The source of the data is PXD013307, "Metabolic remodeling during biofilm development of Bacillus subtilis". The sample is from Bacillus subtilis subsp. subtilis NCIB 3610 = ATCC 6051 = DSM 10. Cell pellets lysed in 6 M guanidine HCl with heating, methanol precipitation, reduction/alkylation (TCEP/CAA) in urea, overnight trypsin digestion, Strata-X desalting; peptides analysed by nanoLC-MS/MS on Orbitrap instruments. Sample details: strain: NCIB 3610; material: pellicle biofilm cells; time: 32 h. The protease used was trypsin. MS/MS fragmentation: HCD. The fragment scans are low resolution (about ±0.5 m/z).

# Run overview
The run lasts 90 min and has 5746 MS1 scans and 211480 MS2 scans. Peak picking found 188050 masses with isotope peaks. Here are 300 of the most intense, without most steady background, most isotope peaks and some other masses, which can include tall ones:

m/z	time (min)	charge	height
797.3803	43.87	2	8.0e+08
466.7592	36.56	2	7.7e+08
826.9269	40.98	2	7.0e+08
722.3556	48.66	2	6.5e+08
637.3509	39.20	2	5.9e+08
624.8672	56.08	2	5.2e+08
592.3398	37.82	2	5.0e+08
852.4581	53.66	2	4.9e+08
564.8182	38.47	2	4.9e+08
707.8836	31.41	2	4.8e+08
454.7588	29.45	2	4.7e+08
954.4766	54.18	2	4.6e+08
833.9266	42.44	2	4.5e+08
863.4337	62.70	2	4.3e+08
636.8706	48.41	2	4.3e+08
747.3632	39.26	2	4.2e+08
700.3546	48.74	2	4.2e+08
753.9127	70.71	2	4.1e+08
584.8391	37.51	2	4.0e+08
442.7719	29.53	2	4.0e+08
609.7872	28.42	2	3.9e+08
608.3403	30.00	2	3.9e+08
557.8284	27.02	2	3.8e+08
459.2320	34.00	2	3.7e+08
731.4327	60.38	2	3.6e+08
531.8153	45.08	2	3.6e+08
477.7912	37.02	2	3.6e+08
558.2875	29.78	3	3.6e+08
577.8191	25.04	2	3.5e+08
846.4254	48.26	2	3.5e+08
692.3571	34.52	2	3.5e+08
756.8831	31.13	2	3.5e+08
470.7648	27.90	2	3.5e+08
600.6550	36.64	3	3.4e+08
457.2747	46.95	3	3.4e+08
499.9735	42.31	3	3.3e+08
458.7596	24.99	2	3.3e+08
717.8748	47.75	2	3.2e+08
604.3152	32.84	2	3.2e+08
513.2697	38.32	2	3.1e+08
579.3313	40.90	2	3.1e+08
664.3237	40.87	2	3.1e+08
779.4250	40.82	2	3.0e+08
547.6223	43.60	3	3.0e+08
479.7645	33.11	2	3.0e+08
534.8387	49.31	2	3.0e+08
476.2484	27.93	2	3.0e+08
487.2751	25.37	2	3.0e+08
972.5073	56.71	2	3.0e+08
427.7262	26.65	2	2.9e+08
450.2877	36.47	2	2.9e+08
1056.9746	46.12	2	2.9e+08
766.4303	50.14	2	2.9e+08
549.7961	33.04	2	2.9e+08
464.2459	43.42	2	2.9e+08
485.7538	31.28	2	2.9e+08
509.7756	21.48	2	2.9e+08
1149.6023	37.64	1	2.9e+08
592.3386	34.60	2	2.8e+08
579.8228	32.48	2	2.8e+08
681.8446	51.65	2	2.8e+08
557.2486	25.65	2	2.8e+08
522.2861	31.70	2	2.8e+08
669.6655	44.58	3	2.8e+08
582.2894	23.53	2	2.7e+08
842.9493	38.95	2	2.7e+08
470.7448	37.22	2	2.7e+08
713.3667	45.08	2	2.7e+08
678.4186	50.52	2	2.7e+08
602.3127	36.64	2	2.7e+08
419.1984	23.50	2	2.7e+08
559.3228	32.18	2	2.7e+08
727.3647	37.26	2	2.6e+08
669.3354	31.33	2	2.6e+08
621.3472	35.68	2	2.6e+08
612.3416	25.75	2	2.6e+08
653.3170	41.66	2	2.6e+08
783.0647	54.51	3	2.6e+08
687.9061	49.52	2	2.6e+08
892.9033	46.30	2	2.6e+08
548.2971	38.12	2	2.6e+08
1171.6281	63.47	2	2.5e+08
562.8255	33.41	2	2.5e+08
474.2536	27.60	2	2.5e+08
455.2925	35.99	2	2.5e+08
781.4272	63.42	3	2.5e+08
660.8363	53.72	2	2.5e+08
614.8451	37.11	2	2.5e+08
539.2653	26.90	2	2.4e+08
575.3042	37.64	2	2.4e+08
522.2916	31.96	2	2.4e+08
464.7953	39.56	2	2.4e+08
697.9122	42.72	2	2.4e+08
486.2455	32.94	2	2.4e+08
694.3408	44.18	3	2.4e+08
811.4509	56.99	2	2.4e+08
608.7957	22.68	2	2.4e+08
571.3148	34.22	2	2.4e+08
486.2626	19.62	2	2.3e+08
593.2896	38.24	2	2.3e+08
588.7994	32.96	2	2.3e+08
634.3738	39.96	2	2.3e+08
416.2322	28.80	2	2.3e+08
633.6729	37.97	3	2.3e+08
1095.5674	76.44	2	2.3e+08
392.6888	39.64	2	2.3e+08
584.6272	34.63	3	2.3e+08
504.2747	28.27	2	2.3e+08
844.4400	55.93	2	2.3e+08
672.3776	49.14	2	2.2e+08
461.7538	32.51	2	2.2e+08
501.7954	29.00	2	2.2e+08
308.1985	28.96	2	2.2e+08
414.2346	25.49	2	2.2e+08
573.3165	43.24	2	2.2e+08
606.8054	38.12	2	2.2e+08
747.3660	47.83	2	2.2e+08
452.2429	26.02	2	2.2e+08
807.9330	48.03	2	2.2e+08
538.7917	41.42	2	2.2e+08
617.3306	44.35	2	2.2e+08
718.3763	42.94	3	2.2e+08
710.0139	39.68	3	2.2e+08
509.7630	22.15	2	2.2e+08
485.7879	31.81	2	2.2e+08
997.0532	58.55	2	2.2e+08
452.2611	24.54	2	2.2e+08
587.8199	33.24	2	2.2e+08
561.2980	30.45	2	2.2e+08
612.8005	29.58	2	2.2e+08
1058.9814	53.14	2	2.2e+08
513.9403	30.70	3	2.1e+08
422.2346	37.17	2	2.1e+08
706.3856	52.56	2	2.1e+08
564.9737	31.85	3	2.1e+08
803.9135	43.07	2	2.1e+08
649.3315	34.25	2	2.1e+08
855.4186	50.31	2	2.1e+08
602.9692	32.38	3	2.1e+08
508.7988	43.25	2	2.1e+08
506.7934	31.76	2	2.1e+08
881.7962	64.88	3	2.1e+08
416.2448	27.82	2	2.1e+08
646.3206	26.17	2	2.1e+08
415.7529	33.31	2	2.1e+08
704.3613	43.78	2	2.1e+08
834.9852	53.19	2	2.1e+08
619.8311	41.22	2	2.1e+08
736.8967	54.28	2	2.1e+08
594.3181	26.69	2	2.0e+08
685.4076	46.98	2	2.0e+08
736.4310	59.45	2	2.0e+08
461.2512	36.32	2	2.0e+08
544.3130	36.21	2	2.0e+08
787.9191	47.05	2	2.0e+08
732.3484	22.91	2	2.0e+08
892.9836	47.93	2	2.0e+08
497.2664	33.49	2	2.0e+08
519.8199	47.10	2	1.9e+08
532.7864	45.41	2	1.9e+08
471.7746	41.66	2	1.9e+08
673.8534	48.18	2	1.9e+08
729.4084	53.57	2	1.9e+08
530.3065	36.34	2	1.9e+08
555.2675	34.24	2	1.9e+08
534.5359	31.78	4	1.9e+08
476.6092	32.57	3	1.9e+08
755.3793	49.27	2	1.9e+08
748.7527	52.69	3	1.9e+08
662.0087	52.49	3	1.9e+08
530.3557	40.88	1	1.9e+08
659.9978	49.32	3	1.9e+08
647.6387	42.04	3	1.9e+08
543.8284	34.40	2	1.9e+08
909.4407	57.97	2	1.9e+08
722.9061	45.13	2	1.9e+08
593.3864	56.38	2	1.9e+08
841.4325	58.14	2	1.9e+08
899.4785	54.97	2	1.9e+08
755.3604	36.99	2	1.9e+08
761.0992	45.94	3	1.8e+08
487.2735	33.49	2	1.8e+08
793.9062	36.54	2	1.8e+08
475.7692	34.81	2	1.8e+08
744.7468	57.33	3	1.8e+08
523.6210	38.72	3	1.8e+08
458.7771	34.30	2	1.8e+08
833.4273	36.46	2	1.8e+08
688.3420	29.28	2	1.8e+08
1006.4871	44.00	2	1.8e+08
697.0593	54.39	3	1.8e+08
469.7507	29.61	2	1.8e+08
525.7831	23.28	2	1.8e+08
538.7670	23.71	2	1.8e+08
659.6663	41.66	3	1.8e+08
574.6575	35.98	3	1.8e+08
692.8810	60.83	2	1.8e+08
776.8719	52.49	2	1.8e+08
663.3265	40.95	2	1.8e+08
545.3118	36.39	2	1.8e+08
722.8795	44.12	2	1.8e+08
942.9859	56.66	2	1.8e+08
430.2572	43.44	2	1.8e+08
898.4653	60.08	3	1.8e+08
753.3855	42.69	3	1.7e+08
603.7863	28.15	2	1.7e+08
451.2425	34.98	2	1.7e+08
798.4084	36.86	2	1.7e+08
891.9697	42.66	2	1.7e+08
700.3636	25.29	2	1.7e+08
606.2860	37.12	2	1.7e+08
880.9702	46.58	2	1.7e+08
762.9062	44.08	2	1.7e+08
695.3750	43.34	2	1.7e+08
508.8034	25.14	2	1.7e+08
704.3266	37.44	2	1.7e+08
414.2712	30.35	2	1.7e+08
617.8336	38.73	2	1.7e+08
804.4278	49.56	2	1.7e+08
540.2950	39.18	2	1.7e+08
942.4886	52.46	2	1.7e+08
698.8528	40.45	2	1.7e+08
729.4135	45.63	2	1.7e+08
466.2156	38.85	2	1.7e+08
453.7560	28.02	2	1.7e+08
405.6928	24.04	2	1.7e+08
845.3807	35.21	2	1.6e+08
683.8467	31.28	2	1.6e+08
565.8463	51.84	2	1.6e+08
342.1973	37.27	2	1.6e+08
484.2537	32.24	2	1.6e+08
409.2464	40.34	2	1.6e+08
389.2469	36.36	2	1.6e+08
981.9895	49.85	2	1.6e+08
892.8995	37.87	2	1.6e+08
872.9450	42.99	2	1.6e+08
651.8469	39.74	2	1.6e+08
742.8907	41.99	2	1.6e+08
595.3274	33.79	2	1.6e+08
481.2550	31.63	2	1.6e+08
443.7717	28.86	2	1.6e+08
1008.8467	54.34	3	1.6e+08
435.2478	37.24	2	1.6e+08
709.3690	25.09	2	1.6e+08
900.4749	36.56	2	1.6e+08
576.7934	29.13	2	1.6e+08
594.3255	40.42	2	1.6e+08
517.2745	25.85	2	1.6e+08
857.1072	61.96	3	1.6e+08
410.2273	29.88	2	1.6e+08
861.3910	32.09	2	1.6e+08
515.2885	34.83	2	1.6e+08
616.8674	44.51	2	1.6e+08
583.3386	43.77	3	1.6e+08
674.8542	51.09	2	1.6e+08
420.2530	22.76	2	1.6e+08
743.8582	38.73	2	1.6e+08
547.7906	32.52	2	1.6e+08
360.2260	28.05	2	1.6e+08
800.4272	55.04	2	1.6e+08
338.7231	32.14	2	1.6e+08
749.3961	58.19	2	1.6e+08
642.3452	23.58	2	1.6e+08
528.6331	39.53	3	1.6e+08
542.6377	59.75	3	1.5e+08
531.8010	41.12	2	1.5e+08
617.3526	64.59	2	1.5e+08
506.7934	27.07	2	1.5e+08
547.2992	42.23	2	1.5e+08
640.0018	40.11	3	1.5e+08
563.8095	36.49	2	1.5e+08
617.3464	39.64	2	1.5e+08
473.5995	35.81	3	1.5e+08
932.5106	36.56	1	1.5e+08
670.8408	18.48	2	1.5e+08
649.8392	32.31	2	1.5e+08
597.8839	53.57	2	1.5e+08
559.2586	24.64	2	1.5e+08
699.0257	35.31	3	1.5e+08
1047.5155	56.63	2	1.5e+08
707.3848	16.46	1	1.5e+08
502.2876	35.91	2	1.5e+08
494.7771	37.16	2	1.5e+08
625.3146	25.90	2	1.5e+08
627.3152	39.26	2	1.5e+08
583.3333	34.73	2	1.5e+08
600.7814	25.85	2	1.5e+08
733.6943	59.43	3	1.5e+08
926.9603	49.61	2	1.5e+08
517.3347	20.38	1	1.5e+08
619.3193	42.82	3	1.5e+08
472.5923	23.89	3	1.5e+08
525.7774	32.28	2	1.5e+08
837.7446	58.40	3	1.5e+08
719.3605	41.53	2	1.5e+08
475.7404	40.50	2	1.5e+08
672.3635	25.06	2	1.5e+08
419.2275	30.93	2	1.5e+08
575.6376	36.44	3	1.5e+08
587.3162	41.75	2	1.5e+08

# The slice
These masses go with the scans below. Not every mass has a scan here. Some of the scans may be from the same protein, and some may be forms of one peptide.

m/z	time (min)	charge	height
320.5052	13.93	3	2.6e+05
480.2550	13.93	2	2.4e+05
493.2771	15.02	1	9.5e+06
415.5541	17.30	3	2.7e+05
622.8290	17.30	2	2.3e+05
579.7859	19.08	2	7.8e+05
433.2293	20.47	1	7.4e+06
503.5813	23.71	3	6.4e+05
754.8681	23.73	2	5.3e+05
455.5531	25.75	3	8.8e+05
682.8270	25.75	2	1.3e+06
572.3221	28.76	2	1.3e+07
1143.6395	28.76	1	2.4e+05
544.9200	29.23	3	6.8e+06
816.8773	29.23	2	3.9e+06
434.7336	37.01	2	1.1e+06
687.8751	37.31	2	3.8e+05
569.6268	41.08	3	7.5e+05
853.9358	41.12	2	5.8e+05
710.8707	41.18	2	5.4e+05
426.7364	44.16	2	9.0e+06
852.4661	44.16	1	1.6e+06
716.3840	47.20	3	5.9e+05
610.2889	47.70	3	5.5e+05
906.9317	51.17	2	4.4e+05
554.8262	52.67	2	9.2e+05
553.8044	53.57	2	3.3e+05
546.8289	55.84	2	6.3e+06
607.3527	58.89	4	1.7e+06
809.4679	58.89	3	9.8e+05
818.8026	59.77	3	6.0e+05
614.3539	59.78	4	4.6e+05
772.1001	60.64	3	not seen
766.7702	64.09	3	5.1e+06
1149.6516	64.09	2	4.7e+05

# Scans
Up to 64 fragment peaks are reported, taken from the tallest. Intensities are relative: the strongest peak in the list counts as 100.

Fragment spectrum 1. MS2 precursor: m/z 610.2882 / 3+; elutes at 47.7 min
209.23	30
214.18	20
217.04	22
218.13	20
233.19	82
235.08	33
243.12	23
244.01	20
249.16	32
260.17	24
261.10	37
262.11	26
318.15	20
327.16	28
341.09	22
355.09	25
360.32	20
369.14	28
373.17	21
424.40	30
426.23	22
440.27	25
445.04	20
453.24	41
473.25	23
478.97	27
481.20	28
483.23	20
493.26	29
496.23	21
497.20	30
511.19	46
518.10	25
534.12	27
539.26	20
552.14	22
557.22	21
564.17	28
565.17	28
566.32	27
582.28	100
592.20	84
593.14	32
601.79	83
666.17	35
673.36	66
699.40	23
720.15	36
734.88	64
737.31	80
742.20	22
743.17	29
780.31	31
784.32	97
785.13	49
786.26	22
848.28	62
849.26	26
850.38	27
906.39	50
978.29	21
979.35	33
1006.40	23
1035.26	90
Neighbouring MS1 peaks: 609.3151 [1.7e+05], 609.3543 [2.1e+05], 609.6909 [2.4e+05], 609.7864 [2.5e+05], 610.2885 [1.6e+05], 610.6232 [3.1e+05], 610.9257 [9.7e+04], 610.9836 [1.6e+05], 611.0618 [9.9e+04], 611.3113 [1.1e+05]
Ions assigned:
y3: 453.24
y5: 666.17
y6: 737.31
y6^2: 369.14
y7: 850.38
b2: 243.12
b7: 720.15
b8: 848.28
b9: 979.35
b11^2: 582.28
b9-H2O^2: 481.20
b5-H2O or y4-H2O: 534.12
y4 or b5: 552.14
b8 13C: 849.26
Rank 1: EIHDGPAQMLANVM(ox)MR
Certainty: low
Also possible: EIHDGPAQMLANVMM(ox)R - low
Positional isomers that this scan does not fully resolve.

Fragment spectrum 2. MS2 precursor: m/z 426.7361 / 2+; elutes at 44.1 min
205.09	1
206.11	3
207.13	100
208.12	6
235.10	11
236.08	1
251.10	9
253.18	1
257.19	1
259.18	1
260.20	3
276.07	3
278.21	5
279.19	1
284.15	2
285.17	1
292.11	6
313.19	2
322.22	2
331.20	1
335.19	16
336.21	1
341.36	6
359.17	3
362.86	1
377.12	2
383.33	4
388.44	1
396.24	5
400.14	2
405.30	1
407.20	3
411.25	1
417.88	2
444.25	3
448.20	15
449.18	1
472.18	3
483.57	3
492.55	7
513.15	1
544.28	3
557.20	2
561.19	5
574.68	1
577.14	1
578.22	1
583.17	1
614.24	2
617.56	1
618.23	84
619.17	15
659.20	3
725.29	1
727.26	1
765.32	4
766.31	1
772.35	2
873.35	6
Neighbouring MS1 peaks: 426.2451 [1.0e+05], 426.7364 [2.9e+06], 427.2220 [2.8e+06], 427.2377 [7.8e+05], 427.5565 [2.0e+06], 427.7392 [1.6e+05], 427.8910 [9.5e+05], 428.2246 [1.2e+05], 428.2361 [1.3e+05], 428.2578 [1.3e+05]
Ions assigned:
y2: 278.21
y3: 335.19
y4: 448.20
y5: 561.19
y6: 618.23
y7: 765.32
y7^2: 383.33
b2: 235.10
b3: 292.11
y2-H2O: 260.20
y5-NH3: 544.28
a2: 207.13
y4 13C: 449.18
y6 13C: 619.17
y7 13C: 766.31
Rank 1: SFGLLGMK
Certainty: high

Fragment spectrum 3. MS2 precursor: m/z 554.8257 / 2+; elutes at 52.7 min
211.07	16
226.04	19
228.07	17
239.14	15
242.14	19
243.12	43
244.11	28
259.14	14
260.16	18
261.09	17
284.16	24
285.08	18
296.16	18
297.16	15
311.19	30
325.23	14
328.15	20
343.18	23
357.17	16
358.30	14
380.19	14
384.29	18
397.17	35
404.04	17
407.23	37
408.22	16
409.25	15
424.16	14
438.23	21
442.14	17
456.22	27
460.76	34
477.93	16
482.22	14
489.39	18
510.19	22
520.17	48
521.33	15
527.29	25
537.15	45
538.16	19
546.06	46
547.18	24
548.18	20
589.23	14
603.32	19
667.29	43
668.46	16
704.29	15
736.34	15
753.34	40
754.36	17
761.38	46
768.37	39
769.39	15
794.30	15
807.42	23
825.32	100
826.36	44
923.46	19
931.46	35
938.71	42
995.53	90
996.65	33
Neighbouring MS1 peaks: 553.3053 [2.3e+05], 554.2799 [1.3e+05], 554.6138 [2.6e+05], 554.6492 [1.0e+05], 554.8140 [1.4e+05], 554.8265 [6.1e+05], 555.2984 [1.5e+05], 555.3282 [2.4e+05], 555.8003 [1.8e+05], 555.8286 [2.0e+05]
Ions assigned:
y2: 260.16
y3: 407.23
y4: 520.17
y5: 667.29
y6: 768.37
y7: 825.32
y9: 995.53
b3: 284.16
b5: 442.14
b6: 589.23
y2-H2O: 242.14
y7-H2O: 807.42
b5-H2O: 424.16
p-H2O^2: 546.06
y4 13C: 521.33
y5 13C: 668.46
y6 13C: 769.39
y7 13C: 826.36
y9 13C: 996.65
Rank 1: IGLGTFIM(ox)IK
Certainty: high

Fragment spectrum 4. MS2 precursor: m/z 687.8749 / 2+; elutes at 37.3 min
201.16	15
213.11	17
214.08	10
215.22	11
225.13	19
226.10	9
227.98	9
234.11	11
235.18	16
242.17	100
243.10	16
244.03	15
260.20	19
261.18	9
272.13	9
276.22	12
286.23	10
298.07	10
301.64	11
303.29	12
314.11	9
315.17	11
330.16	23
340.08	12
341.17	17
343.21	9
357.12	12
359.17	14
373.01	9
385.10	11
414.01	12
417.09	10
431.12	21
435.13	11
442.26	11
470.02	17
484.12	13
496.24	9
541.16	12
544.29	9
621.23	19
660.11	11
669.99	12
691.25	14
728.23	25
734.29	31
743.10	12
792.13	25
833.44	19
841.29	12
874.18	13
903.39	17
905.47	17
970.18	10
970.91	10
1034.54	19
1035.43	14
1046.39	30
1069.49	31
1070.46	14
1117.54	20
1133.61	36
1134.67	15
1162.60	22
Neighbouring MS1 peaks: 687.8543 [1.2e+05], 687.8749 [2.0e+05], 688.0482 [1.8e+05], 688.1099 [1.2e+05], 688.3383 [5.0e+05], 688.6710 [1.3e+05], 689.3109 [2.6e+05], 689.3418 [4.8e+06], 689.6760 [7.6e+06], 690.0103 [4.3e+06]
Ions assigned:
y2: 303.29
y3: 431.12
y4: 544.29
y5: 691.25
y7: 905.47
y8: 1034.54
y9: 1133.61
b2: 242.17
b3: 341.17
b2-NH3: 225.13
a4: 442.26
y8 13C: 1035.43
y9 13C: 1134.67
Rank 1: LQVELTM(ox)IQQR
Certainty: high

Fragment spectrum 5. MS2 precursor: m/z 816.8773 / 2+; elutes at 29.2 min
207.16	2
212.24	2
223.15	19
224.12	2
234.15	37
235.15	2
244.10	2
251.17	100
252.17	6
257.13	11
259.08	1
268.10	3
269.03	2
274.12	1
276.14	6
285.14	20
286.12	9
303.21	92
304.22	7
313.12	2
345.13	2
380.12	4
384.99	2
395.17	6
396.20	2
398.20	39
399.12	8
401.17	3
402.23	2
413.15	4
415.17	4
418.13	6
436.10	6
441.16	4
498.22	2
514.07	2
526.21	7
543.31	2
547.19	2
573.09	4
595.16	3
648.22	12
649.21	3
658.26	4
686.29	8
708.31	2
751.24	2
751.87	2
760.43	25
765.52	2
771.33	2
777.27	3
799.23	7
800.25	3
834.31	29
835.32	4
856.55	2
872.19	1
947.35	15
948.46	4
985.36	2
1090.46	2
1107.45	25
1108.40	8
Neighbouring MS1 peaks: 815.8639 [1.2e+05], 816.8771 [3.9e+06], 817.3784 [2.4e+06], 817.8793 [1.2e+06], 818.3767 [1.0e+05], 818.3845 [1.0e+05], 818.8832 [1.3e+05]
Ions assigned:
y2: 303.21
y3: 418.13
y4: 547.19
y5: 648.22
y6: 777.27
y7: 834.31
y8: 947.35
y9: 1107.45
y12^2: 760.43
b2: 251.17
b3: 398.20
b4: 526.21
b5: 686.29
b6: 799.23
b8: 985.36
y2-H2O: 285.14
y3-NH3: 401.17
y9-NH3: 1090.46
b3-H2O: 380.12
a2: 223.15
a5: 658.26
a6: 771.33
b3 13C: 399.12
y5 13C: 649.21
b6 13C: 800.25
y7 13C: 835.32
y8 13C: 948.46
y9 13C: 1108.40
Rank 1: IHFQC(cam)IGETEDQR
Certainty: high

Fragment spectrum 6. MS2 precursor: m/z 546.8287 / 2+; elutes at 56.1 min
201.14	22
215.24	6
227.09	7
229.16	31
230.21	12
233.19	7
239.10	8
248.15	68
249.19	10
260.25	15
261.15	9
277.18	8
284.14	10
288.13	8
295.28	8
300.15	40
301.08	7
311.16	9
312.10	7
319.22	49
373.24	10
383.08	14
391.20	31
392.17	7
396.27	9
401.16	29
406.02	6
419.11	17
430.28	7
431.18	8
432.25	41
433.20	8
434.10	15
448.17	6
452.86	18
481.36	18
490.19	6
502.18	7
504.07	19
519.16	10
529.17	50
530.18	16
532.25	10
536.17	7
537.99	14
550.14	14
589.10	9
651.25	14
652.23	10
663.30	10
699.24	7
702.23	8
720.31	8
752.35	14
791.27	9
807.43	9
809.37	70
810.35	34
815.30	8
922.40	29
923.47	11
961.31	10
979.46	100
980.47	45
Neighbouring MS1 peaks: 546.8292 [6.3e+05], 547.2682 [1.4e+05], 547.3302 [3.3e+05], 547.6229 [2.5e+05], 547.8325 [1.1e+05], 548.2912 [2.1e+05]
Compared with scan 3, the neutral mass is about 15.99 Da lighter. The peaks in common include scan 3's b3, b6 and y2. Moved by the same mass: scan 3's y3 to 391.20, y4 to 504.07, y5 to 651.25, y6 to 752.35, y7 to 809.37.
Ions assigned:
y2: 260.25
y3: 391.20
y4: 504.07
y5: 651.25
y6: 752.35
y7: 809.37
y8: 922.40
y9: 979.46
y9^2: 490.19
b3: 284.14
b6: 589.10
b7: 702.23
y3-H2O: 373.24
y7-H2O: 791.27
b8-H2O: 815.30
p-H2O^2: 537.99
y3 13C: 392.17
y7 13C: 810.35
y8 13C: 923.47
y9 13C: 980.47
Rank 1: IGLGTFIMIK
Certainty: high

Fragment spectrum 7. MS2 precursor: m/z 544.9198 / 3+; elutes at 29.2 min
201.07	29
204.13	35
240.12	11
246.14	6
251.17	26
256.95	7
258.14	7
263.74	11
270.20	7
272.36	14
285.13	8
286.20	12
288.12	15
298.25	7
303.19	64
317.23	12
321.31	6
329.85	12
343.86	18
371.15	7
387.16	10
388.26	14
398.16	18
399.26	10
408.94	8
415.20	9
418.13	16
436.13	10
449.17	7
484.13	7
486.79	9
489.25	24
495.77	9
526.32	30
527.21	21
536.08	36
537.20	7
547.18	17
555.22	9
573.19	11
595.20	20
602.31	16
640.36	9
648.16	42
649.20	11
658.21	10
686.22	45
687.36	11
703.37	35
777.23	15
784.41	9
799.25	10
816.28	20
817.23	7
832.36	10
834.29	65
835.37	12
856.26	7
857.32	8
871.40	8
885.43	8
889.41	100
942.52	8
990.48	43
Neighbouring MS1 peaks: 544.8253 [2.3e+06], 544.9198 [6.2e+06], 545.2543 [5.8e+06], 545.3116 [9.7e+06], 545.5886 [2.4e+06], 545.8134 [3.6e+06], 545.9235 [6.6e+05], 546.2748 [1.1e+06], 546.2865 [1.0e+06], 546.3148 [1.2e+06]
Same neutral mass as scan 5, in a different charge state and at about the same time. The peaks in common include scan 5's b5, b6, y2, y3, y4, y5, y6 and y7.
Ions assigned:
y2: 303.19
y3: 418.13
y4: 547.18
y5: 648.16
y6: 777.23
y7: 834.29
b2: 251.17
b3: 398.16
b4: 526.32
b4^2: 263.74
b5: 686.22
b5^2: 343.86
b6: 799.25
b7: 856.26
y2-H2O: 285.13
y7-H2O: 816.28
b8-H2O^2: 484.13
a5: 658.21
y5 13C: 649.20
b5 13C: 687.36
y7 13C: 835.37
Rank 1: IHFQC(cam)IGETEDQR
Certainty: high

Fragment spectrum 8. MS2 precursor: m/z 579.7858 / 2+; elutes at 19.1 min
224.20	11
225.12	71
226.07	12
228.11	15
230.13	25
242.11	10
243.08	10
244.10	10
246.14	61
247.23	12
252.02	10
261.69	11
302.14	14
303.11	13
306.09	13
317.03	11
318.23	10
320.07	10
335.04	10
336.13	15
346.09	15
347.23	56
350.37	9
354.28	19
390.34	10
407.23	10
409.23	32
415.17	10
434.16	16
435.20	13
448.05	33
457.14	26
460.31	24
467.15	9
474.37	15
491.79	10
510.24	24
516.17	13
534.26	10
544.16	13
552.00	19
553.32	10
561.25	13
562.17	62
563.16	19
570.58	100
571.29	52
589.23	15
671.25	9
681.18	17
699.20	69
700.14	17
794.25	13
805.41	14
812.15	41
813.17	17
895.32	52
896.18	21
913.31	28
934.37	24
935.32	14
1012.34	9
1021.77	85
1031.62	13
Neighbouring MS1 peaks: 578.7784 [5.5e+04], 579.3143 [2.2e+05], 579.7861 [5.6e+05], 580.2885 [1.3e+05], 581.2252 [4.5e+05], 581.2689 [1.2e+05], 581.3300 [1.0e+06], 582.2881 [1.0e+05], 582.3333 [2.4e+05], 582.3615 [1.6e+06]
Ions assigned:
y2: 246.14
y3: 347.23
y4: 460.31
y5: 589.23
y7: 805.41
y8: 934.37
y9: 1021.77
b2: 225.12
b3: 354.28
b6: 699.20
b7: 812.15
b8: 913.31
b9: 1012.34
y2-H2O: 228.11
b3-H2O: 336.13
b6-H2O: 681.18
b7-H2O: 794.25
b8-H2O: 895.32
p-H2O^2: 570.58
b6 13C: 700.14
b7 13C: 813.17
b8-H2O 13C: 896.18
y8 13C: 935.32
Rank 1: HSESEEITVK
Certainty: high

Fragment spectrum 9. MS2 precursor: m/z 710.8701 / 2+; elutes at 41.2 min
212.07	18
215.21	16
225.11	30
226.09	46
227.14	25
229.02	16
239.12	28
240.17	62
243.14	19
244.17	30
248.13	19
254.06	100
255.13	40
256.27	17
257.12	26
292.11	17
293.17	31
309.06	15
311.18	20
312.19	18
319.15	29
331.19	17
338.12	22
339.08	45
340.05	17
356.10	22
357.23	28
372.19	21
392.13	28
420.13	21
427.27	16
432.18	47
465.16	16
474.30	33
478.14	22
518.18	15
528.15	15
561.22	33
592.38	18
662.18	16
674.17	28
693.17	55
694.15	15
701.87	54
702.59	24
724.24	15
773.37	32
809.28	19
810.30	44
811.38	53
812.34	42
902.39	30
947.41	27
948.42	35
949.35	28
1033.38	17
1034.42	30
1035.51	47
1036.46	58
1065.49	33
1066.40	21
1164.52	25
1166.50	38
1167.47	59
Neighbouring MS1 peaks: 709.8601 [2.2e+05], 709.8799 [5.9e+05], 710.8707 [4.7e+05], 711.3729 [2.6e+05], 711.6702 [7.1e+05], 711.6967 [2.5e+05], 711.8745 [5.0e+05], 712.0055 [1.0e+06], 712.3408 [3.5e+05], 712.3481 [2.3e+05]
Ions assigned:
y3: 319.15
y4: 432.18
y5: 561.22
y6: 674.17
y7: 773.37
y8: 902.39
y9: 1065.49
y10: 1164.52
b2: 257.12
b3: 356.10
b2-H2O: 239.12
b3-H2O: 338.12
b3-NH3: 339.08
a2: 229.02
p-H2O^2: 701.87
y9 13C: 1066.40
Rank 1: QQVYEVIELGDK
Certainty: high

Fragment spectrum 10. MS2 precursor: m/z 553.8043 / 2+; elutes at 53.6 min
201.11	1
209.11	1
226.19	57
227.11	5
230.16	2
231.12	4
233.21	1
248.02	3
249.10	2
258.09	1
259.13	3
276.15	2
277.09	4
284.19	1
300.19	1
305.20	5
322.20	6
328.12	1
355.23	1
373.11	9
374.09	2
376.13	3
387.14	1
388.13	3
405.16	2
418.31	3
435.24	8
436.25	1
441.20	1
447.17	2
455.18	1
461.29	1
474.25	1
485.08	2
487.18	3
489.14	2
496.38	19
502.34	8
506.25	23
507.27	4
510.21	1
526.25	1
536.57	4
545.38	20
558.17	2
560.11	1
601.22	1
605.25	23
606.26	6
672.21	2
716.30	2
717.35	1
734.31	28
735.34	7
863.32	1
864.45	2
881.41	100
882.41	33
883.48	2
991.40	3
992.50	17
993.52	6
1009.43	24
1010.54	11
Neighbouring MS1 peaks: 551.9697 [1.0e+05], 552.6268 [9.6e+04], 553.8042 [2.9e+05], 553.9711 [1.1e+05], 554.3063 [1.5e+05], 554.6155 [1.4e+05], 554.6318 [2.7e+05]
Ions assigned:
y2: 322.20
y3: 435.24
y4: 506.25
y5: 605.25
y6: 734.31
y7: 881.41
y8: 1009.43
b2: 226.19
b3: 373.11
b4: 502.34
y2-NH3: 305.20
y3-NH3: 418.31
y6-H2O: 716.30
y8-H2O: 991.40
y8-NH3: 992.50
y8-H2O^2: 496.38
b3 13C: 374.09
y3 13C: 436.25
y4 13C: 507.27
y5 13C: 606.26
y6 13C: 735.34
y7 13C: 882.41
y8-NH3 13C: 993.52
y8 13C: 1010.54
Rank 1: PQFEVALFR
Certainty: high

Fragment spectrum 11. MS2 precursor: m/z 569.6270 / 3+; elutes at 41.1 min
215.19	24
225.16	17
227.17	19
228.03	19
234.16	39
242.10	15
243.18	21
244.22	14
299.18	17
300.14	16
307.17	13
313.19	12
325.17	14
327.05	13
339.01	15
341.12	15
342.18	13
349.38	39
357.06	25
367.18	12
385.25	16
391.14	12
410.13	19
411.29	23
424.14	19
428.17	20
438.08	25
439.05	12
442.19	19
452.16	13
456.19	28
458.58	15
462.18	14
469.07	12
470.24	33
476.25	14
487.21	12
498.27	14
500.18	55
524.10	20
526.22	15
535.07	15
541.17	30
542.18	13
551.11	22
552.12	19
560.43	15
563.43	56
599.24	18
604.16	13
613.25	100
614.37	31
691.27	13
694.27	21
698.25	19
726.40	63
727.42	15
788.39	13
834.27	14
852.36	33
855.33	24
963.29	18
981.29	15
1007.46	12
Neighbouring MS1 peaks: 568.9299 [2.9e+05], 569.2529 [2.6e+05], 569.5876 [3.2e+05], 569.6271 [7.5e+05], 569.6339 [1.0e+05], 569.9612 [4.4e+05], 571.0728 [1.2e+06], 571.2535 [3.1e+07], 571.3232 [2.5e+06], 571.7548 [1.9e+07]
Ions assigned:
y2: 234.16
y4: 462.18
y6: 694.27
y8: 852.36
b3: 385.25
b4: 500.18
b5: 613.25
b5^2: 307.17
b6: 726.40
b7: 855.33
b7^2: 428.17
b3-H2O: 367.18
b5 13C: 614.37
b6 13C: 727.42
Rank 1: ERVDLLEGTMTIDSK
Certainty: high

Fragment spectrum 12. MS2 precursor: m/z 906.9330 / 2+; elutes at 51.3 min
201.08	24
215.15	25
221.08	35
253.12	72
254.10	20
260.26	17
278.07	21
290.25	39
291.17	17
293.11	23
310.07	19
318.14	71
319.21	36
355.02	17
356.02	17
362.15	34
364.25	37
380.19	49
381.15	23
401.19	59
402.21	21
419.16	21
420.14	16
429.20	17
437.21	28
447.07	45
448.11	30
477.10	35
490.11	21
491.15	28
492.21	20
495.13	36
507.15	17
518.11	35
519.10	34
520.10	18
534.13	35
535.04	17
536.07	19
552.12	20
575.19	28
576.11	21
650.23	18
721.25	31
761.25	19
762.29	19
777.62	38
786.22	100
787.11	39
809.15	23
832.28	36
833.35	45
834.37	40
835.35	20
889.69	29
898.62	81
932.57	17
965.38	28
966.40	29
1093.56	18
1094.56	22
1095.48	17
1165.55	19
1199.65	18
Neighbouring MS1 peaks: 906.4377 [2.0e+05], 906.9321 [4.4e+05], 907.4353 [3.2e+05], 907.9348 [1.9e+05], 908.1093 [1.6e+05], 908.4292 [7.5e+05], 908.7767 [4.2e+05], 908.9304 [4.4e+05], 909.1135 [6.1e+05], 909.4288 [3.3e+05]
Ions assigned:
y3: 437.21
y4: 536.07
y5: 650.23
y6: 721.25
y8: 965.38
y9: 1093.56
y14^2: 786.22
b3: 380.19
b4: 495.13
b5: 552.12
y3-H2O: 419.16
y4-H2O: 518.11
b3-H2O: 362.15
b4-H2O: 477.10
b5-H2O: 534.13
a2: 215.15
b5-H2O 13C: 535.04
Rank 1: EIHDGPAQMLANVMMR
Certainty: high

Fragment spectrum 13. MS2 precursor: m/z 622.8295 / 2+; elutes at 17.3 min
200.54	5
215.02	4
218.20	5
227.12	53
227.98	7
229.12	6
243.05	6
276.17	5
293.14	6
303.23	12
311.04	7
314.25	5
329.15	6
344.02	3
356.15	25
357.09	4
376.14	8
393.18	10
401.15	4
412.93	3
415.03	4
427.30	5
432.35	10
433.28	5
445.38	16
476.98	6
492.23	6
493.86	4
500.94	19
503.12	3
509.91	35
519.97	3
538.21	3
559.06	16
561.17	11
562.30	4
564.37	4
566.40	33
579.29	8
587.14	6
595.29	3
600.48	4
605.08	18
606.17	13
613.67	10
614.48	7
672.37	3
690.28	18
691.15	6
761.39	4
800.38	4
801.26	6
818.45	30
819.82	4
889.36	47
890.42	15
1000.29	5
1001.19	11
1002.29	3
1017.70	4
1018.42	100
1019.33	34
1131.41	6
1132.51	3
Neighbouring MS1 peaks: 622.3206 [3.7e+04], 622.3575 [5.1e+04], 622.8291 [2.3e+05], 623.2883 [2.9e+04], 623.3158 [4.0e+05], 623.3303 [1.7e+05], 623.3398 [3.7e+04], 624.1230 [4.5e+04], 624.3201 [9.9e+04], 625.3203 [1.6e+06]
Ions assigned:
y2: 303.23
y3: 432.35
y4: 561.17
y5: 690.28
y6: 818.45
y7: 889.36
y7^2: 445.38
y8: 1018.42
y8^2: 509.91
y9^2: 566.40
b2: 227.12
b3: 356.15
b4: 427.30
y5-H2O: 672.37
y6-H2O: 800.38
y6-NH3: 801.26
b5-NH3: 538.21
p-H2O^2: 613.67
b3 13C: 357.09
y4 13C: 562.30
y5 13C: 691.15
y7 13C: 890.42
y8 13C: 1019.33
Rank 1: IIEAQEEERK
Certainty: high

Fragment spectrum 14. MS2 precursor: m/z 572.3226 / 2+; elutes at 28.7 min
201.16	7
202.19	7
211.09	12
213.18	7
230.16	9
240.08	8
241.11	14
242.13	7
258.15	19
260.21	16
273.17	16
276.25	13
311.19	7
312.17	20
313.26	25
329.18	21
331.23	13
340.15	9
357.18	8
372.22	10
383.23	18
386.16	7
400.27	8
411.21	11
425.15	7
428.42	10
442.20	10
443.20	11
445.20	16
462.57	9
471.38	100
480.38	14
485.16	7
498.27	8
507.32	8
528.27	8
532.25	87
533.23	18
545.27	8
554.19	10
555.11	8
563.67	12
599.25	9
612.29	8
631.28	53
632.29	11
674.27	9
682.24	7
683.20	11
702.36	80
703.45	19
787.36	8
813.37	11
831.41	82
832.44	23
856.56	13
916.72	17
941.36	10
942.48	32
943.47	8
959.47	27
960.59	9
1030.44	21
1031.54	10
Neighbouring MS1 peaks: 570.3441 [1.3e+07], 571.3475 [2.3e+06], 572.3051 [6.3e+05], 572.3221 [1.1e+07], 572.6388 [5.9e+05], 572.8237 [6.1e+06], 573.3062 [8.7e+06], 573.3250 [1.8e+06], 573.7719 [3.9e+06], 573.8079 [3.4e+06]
Ions assigned:
y2: 260.21
y3: 331.23
y4: 445.20
y5: 532.25
y6: 631.28
y7: 702.36
y8: 831.41
y9: 959.47
y9^2: 480.38
y10: 1030.44
b4: 442.20
b6: 612.29
b8: 813.37
y9-NH3: 942.48
y9-H2O^2: 471.38
b4-NH3: 425.15
b7-NH3: 682.24
a5: 485.16
b3 or y3-H2O: 313.26
y5 13C: 533.23
y6 13C: 632.29
y7 13C: 703.45
y8 13C: 832.44
y9-NH3 13C: 943.47
y9 13C: 960.59
y10 13C: 1031.54
Rank 1: LAQEAVSNALK
Certainty: high

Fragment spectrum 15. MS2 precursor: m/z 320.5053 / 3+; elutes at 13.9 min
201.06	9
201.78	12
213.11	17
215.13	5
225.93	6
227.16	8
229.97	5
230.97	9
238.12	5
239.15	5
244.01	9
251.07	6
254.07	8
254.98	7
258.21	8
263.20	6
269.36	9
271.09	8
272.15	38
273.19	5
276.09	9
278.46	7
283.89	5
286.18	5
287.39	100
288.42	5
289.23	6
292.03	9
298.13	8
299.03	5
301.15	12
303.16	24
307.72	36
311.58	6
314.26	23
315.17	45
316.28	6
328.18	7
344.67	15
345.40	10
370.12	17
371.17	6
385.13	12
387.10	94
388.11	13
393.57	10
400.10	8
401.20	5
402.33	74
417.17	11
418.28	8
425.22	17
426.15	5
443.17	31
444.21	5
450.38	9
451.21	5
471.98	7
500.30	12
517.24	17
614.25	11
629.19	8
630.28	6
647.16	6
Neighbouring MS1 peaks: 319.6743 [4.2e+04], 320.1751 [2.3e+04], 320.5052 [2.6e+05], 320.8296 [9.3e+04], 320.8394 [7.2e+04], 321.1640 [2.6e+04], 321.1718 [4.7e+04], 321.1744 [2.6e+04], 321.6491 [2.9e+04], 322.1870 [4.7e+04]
Ions assigned:
y4^2: 287.39
y5^2: 344.67
y6^2: 402.33
b2: 272.15
b3: 387.10
b4: 500.30
b5: 629.19
b5^2: 315.17
b3-NH3: 370.12
b3 13C: 388.11
Rank 1: RDDLERR
Certainty: high

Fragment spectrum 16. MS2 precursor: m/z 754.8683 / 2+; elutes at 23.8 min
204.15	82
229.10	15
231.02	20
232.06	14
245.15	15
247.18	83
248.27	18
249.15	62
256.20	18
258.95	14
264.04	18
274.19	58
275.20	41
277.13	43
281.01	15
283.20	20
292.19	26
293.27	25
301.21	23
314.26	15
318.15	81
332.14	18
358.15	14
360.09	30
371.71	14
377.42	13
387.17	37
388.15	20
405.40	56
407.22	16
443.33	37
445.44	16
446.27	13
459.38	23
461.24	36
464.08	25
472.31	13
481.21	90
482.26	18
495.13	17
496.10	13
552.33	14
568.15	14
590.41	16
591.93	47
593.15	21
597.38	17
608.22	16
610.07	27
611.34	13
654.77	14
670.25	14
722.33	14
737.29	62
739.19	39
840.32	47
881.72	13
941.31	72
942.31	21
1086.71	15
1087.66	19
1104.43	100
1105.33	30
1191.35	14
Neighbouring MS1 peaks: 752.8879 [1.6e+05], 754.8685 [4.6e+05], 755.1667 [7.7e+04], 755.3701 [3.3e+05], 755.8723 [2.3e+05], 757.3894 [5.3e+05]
Ions assigned:
y2: 204.15
y3: 318.15
y4: 481.21
y5: 610.07
y6: 739.19
y7: 840.32
y8: 941.31
y9: 1104.43
b2: 292.19
b3: 405.40
b4: 568.15
b9: 1191.35
y3-NH3: 301.21
y4-NH3: 464.08
y6-NH3: 722.33
b2-H2O: 274.19
b3-H2O: 387.17
a2: 264.04
y4 13C: 482.26
y8 13C: 942.31
y9 13C: 1105.33
Rank 1: KYLYTTEEYNGK
Certainty: high

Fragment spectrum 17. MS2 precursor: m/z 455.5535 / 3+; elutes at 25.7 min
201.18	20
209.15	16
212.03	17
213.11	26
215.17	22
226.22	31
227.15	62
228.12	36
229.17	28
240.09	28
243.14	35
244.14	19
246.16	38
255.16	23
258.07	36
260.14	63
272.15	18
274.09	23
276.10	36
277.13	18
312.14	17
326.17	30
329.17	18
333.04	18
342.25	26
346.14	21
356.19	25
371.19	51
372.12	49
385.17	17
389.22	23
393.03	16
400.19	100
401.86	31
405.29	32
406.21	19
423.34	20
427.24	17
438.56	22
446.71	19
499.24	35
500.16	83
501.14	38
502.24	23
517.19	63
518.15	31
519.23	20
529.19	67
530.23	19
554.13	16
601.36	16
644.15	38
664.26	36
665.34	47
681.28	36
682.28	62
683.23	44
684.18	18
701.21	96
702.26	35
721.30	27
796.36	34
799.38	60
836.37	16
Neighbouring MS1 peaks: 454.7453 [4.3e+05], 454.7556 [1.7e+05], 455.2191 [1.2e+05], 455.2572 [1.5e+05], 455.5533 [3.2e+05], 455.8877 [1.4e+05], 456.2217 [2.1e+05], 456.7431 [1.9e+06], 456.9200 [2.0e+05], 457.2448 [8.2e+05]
Ions assigned:
y2: 260.14
y3: 389.22
y4: 517.19
y5: 664.26
y6: 721.30
y7: 836.37
b2: 272.15
b3: 329.17
b4: 400.19
b5: 529.19
b6: 644.15
b7: 701.21
b7-H2O^2: 342.25
b5 13C: 530.23
b7 13C: 702.26
Rank 1: DRGAEDGFQEIK
Certainty: high

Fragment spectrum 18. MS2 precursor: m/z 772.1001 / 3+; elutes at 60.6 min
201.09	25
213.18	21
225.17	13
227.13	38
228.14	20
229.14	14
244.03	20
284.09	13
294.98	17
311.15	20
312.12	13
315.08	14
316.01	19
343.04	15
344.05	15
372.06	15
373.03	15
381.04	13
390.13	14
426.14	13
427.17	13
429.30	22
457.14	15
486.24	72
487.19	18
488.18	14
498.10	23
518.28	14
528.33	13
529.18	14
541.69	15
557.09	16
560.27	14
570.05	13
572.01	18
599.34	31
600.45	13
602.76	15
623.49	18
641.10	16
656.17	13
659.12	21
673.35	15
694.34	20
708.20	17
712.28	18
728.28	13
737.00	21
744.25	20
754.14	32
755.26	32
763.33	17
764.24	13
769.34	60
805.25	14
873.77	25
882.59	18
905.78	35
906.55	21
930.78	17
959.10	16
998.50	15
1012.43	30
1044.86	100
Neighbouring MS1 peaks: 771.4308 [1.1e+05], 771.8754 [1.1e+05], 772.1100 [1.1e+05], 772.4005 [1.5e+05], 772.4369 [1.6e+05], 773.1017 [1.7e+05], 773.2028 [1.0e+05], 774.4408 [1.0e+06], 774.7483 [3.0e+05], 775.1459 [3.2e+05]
Ions assigned:
y4: 486.24
y5: 599.34
y6: 712.28
y7: 769.34
y8: 882.59
y10^2: 557.09
y16^2: 905.78
y18^2: 1044.86
b2: 227.13
b3: 390.13
y5 13C: 600.45
Rank 1: IIYDLRPM(ox)ALDDLGLIPTLR
Certainty: high

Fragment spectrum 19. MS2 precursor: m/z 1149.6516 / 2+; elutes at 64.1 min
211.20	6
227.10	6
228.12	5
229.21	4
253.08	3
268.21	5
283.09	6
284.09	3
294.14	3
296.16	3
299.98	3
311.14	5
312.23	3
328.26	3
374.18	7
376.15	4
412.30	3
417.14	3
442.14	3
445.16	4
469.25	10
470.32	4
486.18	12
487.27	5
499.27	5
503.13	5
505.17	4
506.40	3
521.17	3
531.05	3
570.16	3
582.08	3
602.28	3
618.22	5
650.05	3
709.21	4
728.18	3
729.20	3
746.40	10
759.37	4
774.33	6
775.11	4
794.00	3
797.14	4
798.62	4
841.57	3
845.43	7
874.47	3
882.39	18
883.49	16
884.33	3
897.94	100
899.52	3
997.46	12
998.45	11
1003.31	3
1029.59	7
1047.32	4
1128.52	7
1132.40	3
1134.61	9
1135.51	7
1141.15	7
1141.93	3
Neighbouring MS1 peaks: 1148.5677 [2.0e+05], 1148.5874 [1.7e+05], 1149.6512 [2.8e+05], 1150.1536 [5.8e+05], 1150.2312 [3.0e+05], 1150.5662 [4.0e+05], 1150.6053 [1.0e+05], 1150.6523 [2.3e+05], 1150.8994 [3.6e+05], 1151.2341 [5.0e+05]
Relative to scan 18, the neutral mass is about 15.99 Da lighter. The peaks in common include that scan's b2, y4 and y8. Moved by the same mass, divided by the ion's charge: that scan's y16^2 to 897.94.
Ions assigned:
y4: 486.18
y8: 882.39
y9: 997.46
y16^2: 897.94
b2: 227.10
b4: 505.17
b5: 618.22
b6: 774.33
y4-NH3: 469.25
a6: 746.40
y4-NH3 13C: 470.32
Rank 1: IIYDLRPMALDDLGLIPTLR
Certainty: fairly high

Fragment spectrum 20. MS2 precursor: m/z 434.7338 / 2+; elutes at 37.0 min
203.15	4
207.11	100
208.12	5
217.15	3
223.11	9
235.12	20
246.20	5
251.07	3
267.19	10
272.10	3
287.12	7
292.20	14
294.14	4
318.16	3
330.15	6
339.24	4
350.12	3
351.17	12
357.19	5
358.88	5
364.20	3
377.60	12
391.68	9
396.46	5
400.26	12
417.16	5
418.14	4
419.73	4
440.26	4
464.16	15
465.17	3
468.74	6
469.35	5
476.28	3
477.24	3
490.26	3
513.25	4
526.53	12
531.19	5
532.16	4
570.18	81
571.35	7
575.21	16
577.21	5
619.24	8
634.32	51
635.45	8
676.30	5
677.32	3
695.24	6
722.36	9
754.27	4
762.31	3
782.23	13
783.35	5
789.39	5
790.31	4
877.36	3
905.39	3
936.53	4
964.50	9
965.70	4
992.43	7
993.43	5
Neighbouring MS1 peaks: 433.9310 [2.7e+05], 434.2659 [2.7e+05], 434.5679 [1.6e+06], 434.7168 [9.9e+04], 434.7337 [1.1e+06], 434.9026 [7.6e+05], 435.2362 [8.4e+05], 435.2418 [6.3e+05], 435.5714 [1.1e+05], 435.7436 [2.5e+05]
Relative to scan 2, the neutral mass is about 16.00 Da heavier. The peaks in common include that scan's b2 and b3. Shifted by that mass, divided by the ion's charge: that scan's y2 to 294.14, y3 to 351.17, y4 to 464.16, y6 to 634.32, y7^2 to 391.68.
Ions assigned:
y2: 294.14
y3: 351.17
y4: 464.16
y6: 634.32
y7^2: 391.68
b2: 235.12
b3: 292.20
b6: 575.21
b7: 722.36
b2-H2O: 217.15
a2: 207.11
a5: 490.26
y4 13C: 465.17
y6 13C: 635.45
Rank 1: SFGLLGM(ox)K
Certainty: high

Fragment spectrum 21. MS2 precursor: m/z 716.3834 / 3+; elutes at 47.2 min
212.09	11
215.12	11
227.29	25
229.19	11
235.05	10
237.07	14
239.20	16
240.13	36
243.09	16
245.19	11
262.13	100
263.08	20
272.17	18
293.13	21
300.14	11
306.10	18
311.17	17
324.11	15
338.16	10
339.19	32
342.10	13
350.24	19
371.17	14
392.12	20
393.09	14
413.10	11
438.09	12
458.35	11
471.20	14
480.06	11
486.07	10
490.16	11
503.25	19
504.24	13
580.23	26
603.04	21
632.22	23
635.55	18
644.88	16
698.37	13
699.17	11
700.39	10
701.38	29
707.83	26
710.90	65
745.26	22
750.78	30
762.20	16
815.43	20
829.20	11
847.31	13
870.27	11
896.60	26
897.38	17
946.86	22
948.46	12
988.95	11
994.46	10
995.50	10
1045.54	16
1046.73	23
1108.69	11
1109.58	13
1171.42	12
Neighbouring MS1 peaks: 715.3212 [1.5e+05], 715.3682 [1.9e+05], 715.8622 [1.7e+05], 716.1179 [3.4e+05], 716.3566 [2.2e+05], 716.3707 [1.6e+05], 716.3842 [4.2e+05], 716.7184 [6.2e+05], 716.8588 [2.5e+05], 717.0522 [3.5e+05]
Ions assigned:
y4: 503.25
y5: 632.22
y6: 745.26
y9: 1045.54
y15^2: 896.60
b2-NH3: 240.13
b3-H2O: 338.16
b3-NH3: 339.19
b10^2 or y10^2: 580.23
Rank 1: QQVYEVIELGDKLEVQTR
Certainty: high

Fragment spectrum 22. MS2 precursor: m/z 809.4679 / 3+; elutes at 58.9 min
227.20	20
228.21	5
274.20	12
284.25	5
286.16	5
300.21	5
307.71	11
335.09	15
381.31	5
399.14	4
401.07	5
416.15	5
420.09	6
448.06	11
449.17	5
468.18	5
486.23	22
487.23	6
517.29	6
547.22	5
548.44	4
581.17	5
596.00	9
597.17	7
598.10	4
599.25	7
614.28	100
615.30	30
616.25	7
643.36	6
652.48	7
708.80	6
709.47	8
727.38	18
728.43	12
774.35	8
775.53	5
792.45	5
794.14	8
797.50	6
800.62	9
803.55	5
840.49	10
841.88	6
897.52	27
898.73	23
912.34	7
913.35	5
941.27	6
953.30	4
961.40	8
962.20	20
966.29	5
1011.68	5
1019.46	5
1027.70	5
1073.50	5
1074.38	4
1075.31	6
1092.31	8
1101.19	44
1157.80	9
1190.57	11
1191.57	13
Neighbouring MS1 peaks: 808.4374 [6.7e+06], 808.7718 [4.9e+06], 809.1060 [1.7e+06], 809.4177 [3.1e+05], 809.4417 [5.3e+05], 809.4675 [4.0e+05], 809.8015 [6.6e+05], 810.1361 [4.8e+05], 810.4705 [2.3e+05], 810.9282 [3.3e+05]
Against scan 19, this peptide measures about 128.09 Da heavier. The peaks in common include scan 19's b2 and b6. Shifted by that mass: that scan's y4 to 614.28 (y5 here).
Ions assigned:
y3: 416.15
y4: 517.29
y5: 614.28
y5^2: 307.71
y6: 727.38
y7: 840.49
y8: 897.52
y17^2: 961.40
b2: 227.20
b6: 774.35
b9: 1073.50
b12^2: 708.80
y2-NH3: 286.16
y5 13C: 615.30
b6 13C: 775.53
Rank 1: IIYDLRPMALDDLGLIPTLRK
Certainty: high

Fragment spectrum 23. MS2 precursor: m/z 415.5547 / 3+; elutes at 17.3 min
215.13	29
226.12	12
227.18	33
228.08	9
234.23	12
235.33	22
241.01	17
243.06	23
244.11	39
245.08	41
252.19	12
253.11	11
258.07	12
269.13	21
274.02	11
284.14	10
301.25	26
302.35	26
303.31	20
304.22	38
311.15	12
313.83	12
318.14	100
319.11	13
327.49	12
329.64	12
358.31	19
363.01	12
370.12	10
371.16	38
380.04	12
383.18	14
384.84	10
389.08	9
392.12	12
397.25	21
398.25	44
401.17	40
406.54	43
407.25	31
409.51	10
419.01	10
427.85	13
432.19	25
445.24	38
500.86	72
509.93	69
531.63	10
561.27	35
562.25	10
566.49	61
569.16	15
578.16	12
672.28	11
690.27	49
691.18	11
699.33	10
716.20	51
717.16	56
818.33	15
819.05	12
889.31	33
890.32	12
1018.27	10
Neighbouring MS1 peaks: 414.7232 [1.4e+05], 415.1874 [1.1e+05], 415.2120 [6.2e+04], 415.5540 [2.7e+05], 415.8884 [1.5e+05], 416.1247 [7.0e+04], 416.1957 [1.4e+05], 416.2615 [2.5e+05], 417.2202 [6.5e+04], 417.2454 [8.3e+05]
Same neutral mass as scan 13, in a different charge state and at about the same time. Shared peaks include that scan's y3, y4, y5, y6, y7, y7^2, y8^2 and y9^2.
Ions assigned:
y3: 432.19
y4: 561.27
y5: 690.27
y6: 818.33
y7: 889.31
y7^2: 445.24
y8^2: 509.93
y9^2: 566.49
b2: 227.18
b7^2: 407.25
y5-H2O: 672.28
b5-H2O^2: 269.13
b7-H2O^2: 398.25
y4 13C: 562.25
y5 13C: 691.18
y7 13C: 890.32
Rank 1: IIEAQEEERK
Certainty: high

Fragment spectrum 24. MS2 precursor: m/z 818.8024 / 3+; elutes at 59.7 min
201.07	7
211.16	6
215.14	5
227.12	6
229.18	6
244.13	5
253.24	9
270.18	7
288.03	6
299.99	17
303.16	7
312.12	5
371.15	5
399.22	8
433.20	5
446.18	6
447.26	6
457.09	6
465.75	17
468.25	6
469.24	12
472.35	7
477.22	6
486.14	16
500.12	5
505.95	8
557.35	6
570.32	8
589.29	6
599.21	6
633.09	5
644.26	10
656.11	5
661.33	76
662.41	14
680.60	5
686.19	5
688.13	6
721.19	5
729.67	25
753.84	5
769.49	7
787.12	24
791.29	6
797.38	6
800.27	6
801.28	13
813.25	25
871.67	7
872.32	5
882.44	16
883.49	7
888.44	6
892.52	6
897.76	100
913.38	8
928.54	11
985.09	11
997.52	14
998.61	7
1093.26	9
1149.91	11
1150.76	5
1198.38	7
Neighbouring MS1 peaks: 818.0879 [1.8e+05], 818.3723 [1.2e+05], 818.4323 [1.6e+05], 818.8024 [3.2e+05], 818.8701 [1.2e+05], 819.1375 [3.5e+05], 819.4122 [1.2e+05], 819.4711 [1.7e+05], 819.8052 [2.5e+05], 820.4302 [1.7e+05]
Against scan 19, the neutral mass is about 156.10 Da heavier. The peaks in common include scan 19's y4, y8, y9 and y16^2. Shifted by that mass: scan 19's b4 to 661.33 (b5 here).
Ions assigned:
y2: 288.03
y4: 486.14
y5: 599.21
y5^2: 299.99
y7: 769.49
y8: 882.44
y9: 997.52
y16^2: 897.76
y19^2: 1093.26
y20^2: 1149.91
b5: 661.33
b7^2: 465.75
b12^2: 729.67
b13^2: 787.12
b16^2: 928.54
b17^2: 985.09
y3-H2O: 371.15
y4-H2O: 468.25
y4-NH3: 469.24
b2-NH3: 253.24
b5-NH3: 644.26
b7-NH3: 913.38
b5 13C: 662.41
y8 13C: 883.49
y9 13C: 998.61
Rank 1: RIIYDLRPMALDDLGLIPTLR
Certainty: high

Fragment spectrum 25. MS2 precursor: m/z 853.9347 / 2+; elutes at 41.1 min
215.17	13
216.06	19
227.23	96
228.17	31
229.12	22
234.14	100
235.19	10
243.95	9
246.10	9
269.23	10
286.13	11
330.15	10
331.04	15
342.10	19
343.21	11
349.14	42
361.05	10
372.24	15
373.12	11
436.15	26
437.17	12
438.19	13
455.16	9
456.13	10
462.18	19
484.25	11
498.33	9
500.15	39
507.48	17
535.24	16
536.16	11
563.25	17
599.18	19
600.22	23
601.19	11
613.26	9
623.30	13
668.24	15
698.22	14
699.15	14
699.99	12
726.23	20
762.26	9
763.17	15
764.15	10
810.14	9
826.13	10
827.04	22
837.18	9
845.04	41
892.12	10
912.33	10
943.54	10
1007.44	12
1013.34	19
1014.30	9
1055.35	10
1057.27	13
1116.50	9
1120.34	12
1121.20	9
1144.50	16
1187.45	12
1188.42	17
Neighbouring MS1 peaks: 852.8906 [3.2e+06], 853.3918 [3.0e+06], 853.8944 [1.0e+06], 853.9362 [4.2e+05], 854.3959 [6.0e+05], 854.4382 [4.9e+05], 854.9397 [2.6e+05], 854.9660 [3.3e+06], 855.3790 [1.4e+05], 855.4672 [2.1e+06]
The same neutral mass as scan 11, in a different charge state and at about the same time. The peaks in common include that scan's b4, b5, b6, y2 and y4.
Ions assigned:
y2: 234.14
y3: 349.14
y4: 462.18
y5: 563.25
b2: 286.13
b4: 500.15
b5: 613.26
b6: 726.23
b8: 912.33
b10: 1144.50
y2-H2O: 216.06
a10: 1116.50
p-H2O^2: 845.04
Rank 1: ERVDLLEGTMTIDSK
Certainty: high

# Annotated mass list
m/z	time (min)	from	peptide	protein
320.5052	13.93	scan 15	RDDLERR	degS
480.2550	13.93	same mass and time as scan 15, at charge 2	RDDLERR	degS
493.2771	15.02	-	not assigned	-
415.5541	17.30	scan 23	IIEAQEEERK	degS
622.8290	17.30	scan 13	IIEAQEEERK	degS
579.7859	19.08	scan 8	HSESEEITVK	degS
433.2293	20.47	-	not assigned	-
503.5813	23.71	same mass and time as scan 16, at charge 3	KYLYTTEEYNGK	degS
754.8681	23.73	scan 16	KYLYTTEEYNGK	degS
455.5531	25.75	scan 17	DRGAEDGFQEIK	degS
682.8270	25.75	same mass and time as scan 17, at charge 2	DRGAEDGFQEIK	degS
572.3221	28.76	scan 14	LAQEAVSNALK	degS
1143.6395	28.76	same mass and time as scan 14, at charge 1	LAQEAVSNALK	degS
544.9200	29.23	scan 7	IHFQC(cam)IGETEDQR	degS
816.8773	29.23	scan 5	IHFQC(cam)IGETEDQR	degS
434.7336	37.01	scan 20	SFGLLGM(ox)K	degS
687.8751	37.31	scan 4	LQVELTM(ox)IQQR	degS
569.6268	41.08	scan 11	ERVDLLEGTMTIDSK	degS
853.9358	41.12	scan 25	ERVDLLEGTMTIDSK	degS
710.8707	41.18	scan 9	QQVYEVIELGDK	degS
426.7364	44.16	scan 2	SFGLLGMK	degS
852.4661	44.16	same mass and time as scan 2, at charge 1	SFGLLGMK	degS
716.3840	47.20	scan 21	QQVYEVIELGDKLEVQTR	degS
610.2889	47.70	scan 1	EIHDGPAQMLANVM(ox)MR (site uncertain)	degS
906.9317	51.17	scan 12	EIHDGPAQMLANVMMR	degS
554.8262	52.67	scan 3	IGLGTFIM(ox)IK	degS
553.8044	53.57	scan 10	PQFEVALFR	degS
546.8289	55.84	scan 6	IGLGTFIMIK	degS
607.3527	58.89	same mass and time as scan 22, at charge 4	IIYDLRPMALDDLGLIPTLRK	degS
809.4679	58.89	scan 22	IIYDLRPMALDDLGLIPTLRK	degS
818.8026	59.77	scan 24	RIIYDLRPMALDDLGLIPTLR	degS
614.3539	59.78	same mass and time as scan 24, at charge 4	RIIYDLRPMALDDLGLIPTLR	degS
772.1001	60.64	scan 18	IIYDLRPM(ox)ALDDLGLIPTLR	degS
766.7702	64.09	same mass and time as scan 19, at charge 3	IIYDLRPMALDDLGLIPTLR	degS
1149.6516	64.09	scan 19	IIYDLRPMALDDLGLIPTLR	degS

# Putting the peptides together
- Scans 1, 2, 3, 4, 5, 6, 7, 8, 9, 10, 11, 12, 13, 14, 15, 16, 17, 18, 19, 20, 21, 22, 23, 24 and 25: 18 peptides of Signal transduction histidine-protein kinase/phosphatase DegS (degS, P13799). These scans cover residues 52-69, 100-110, 118-124, 173-182, 187-202, 212-223, 238-270, 273-285, 288-317 and 348-380 of its 385 residues.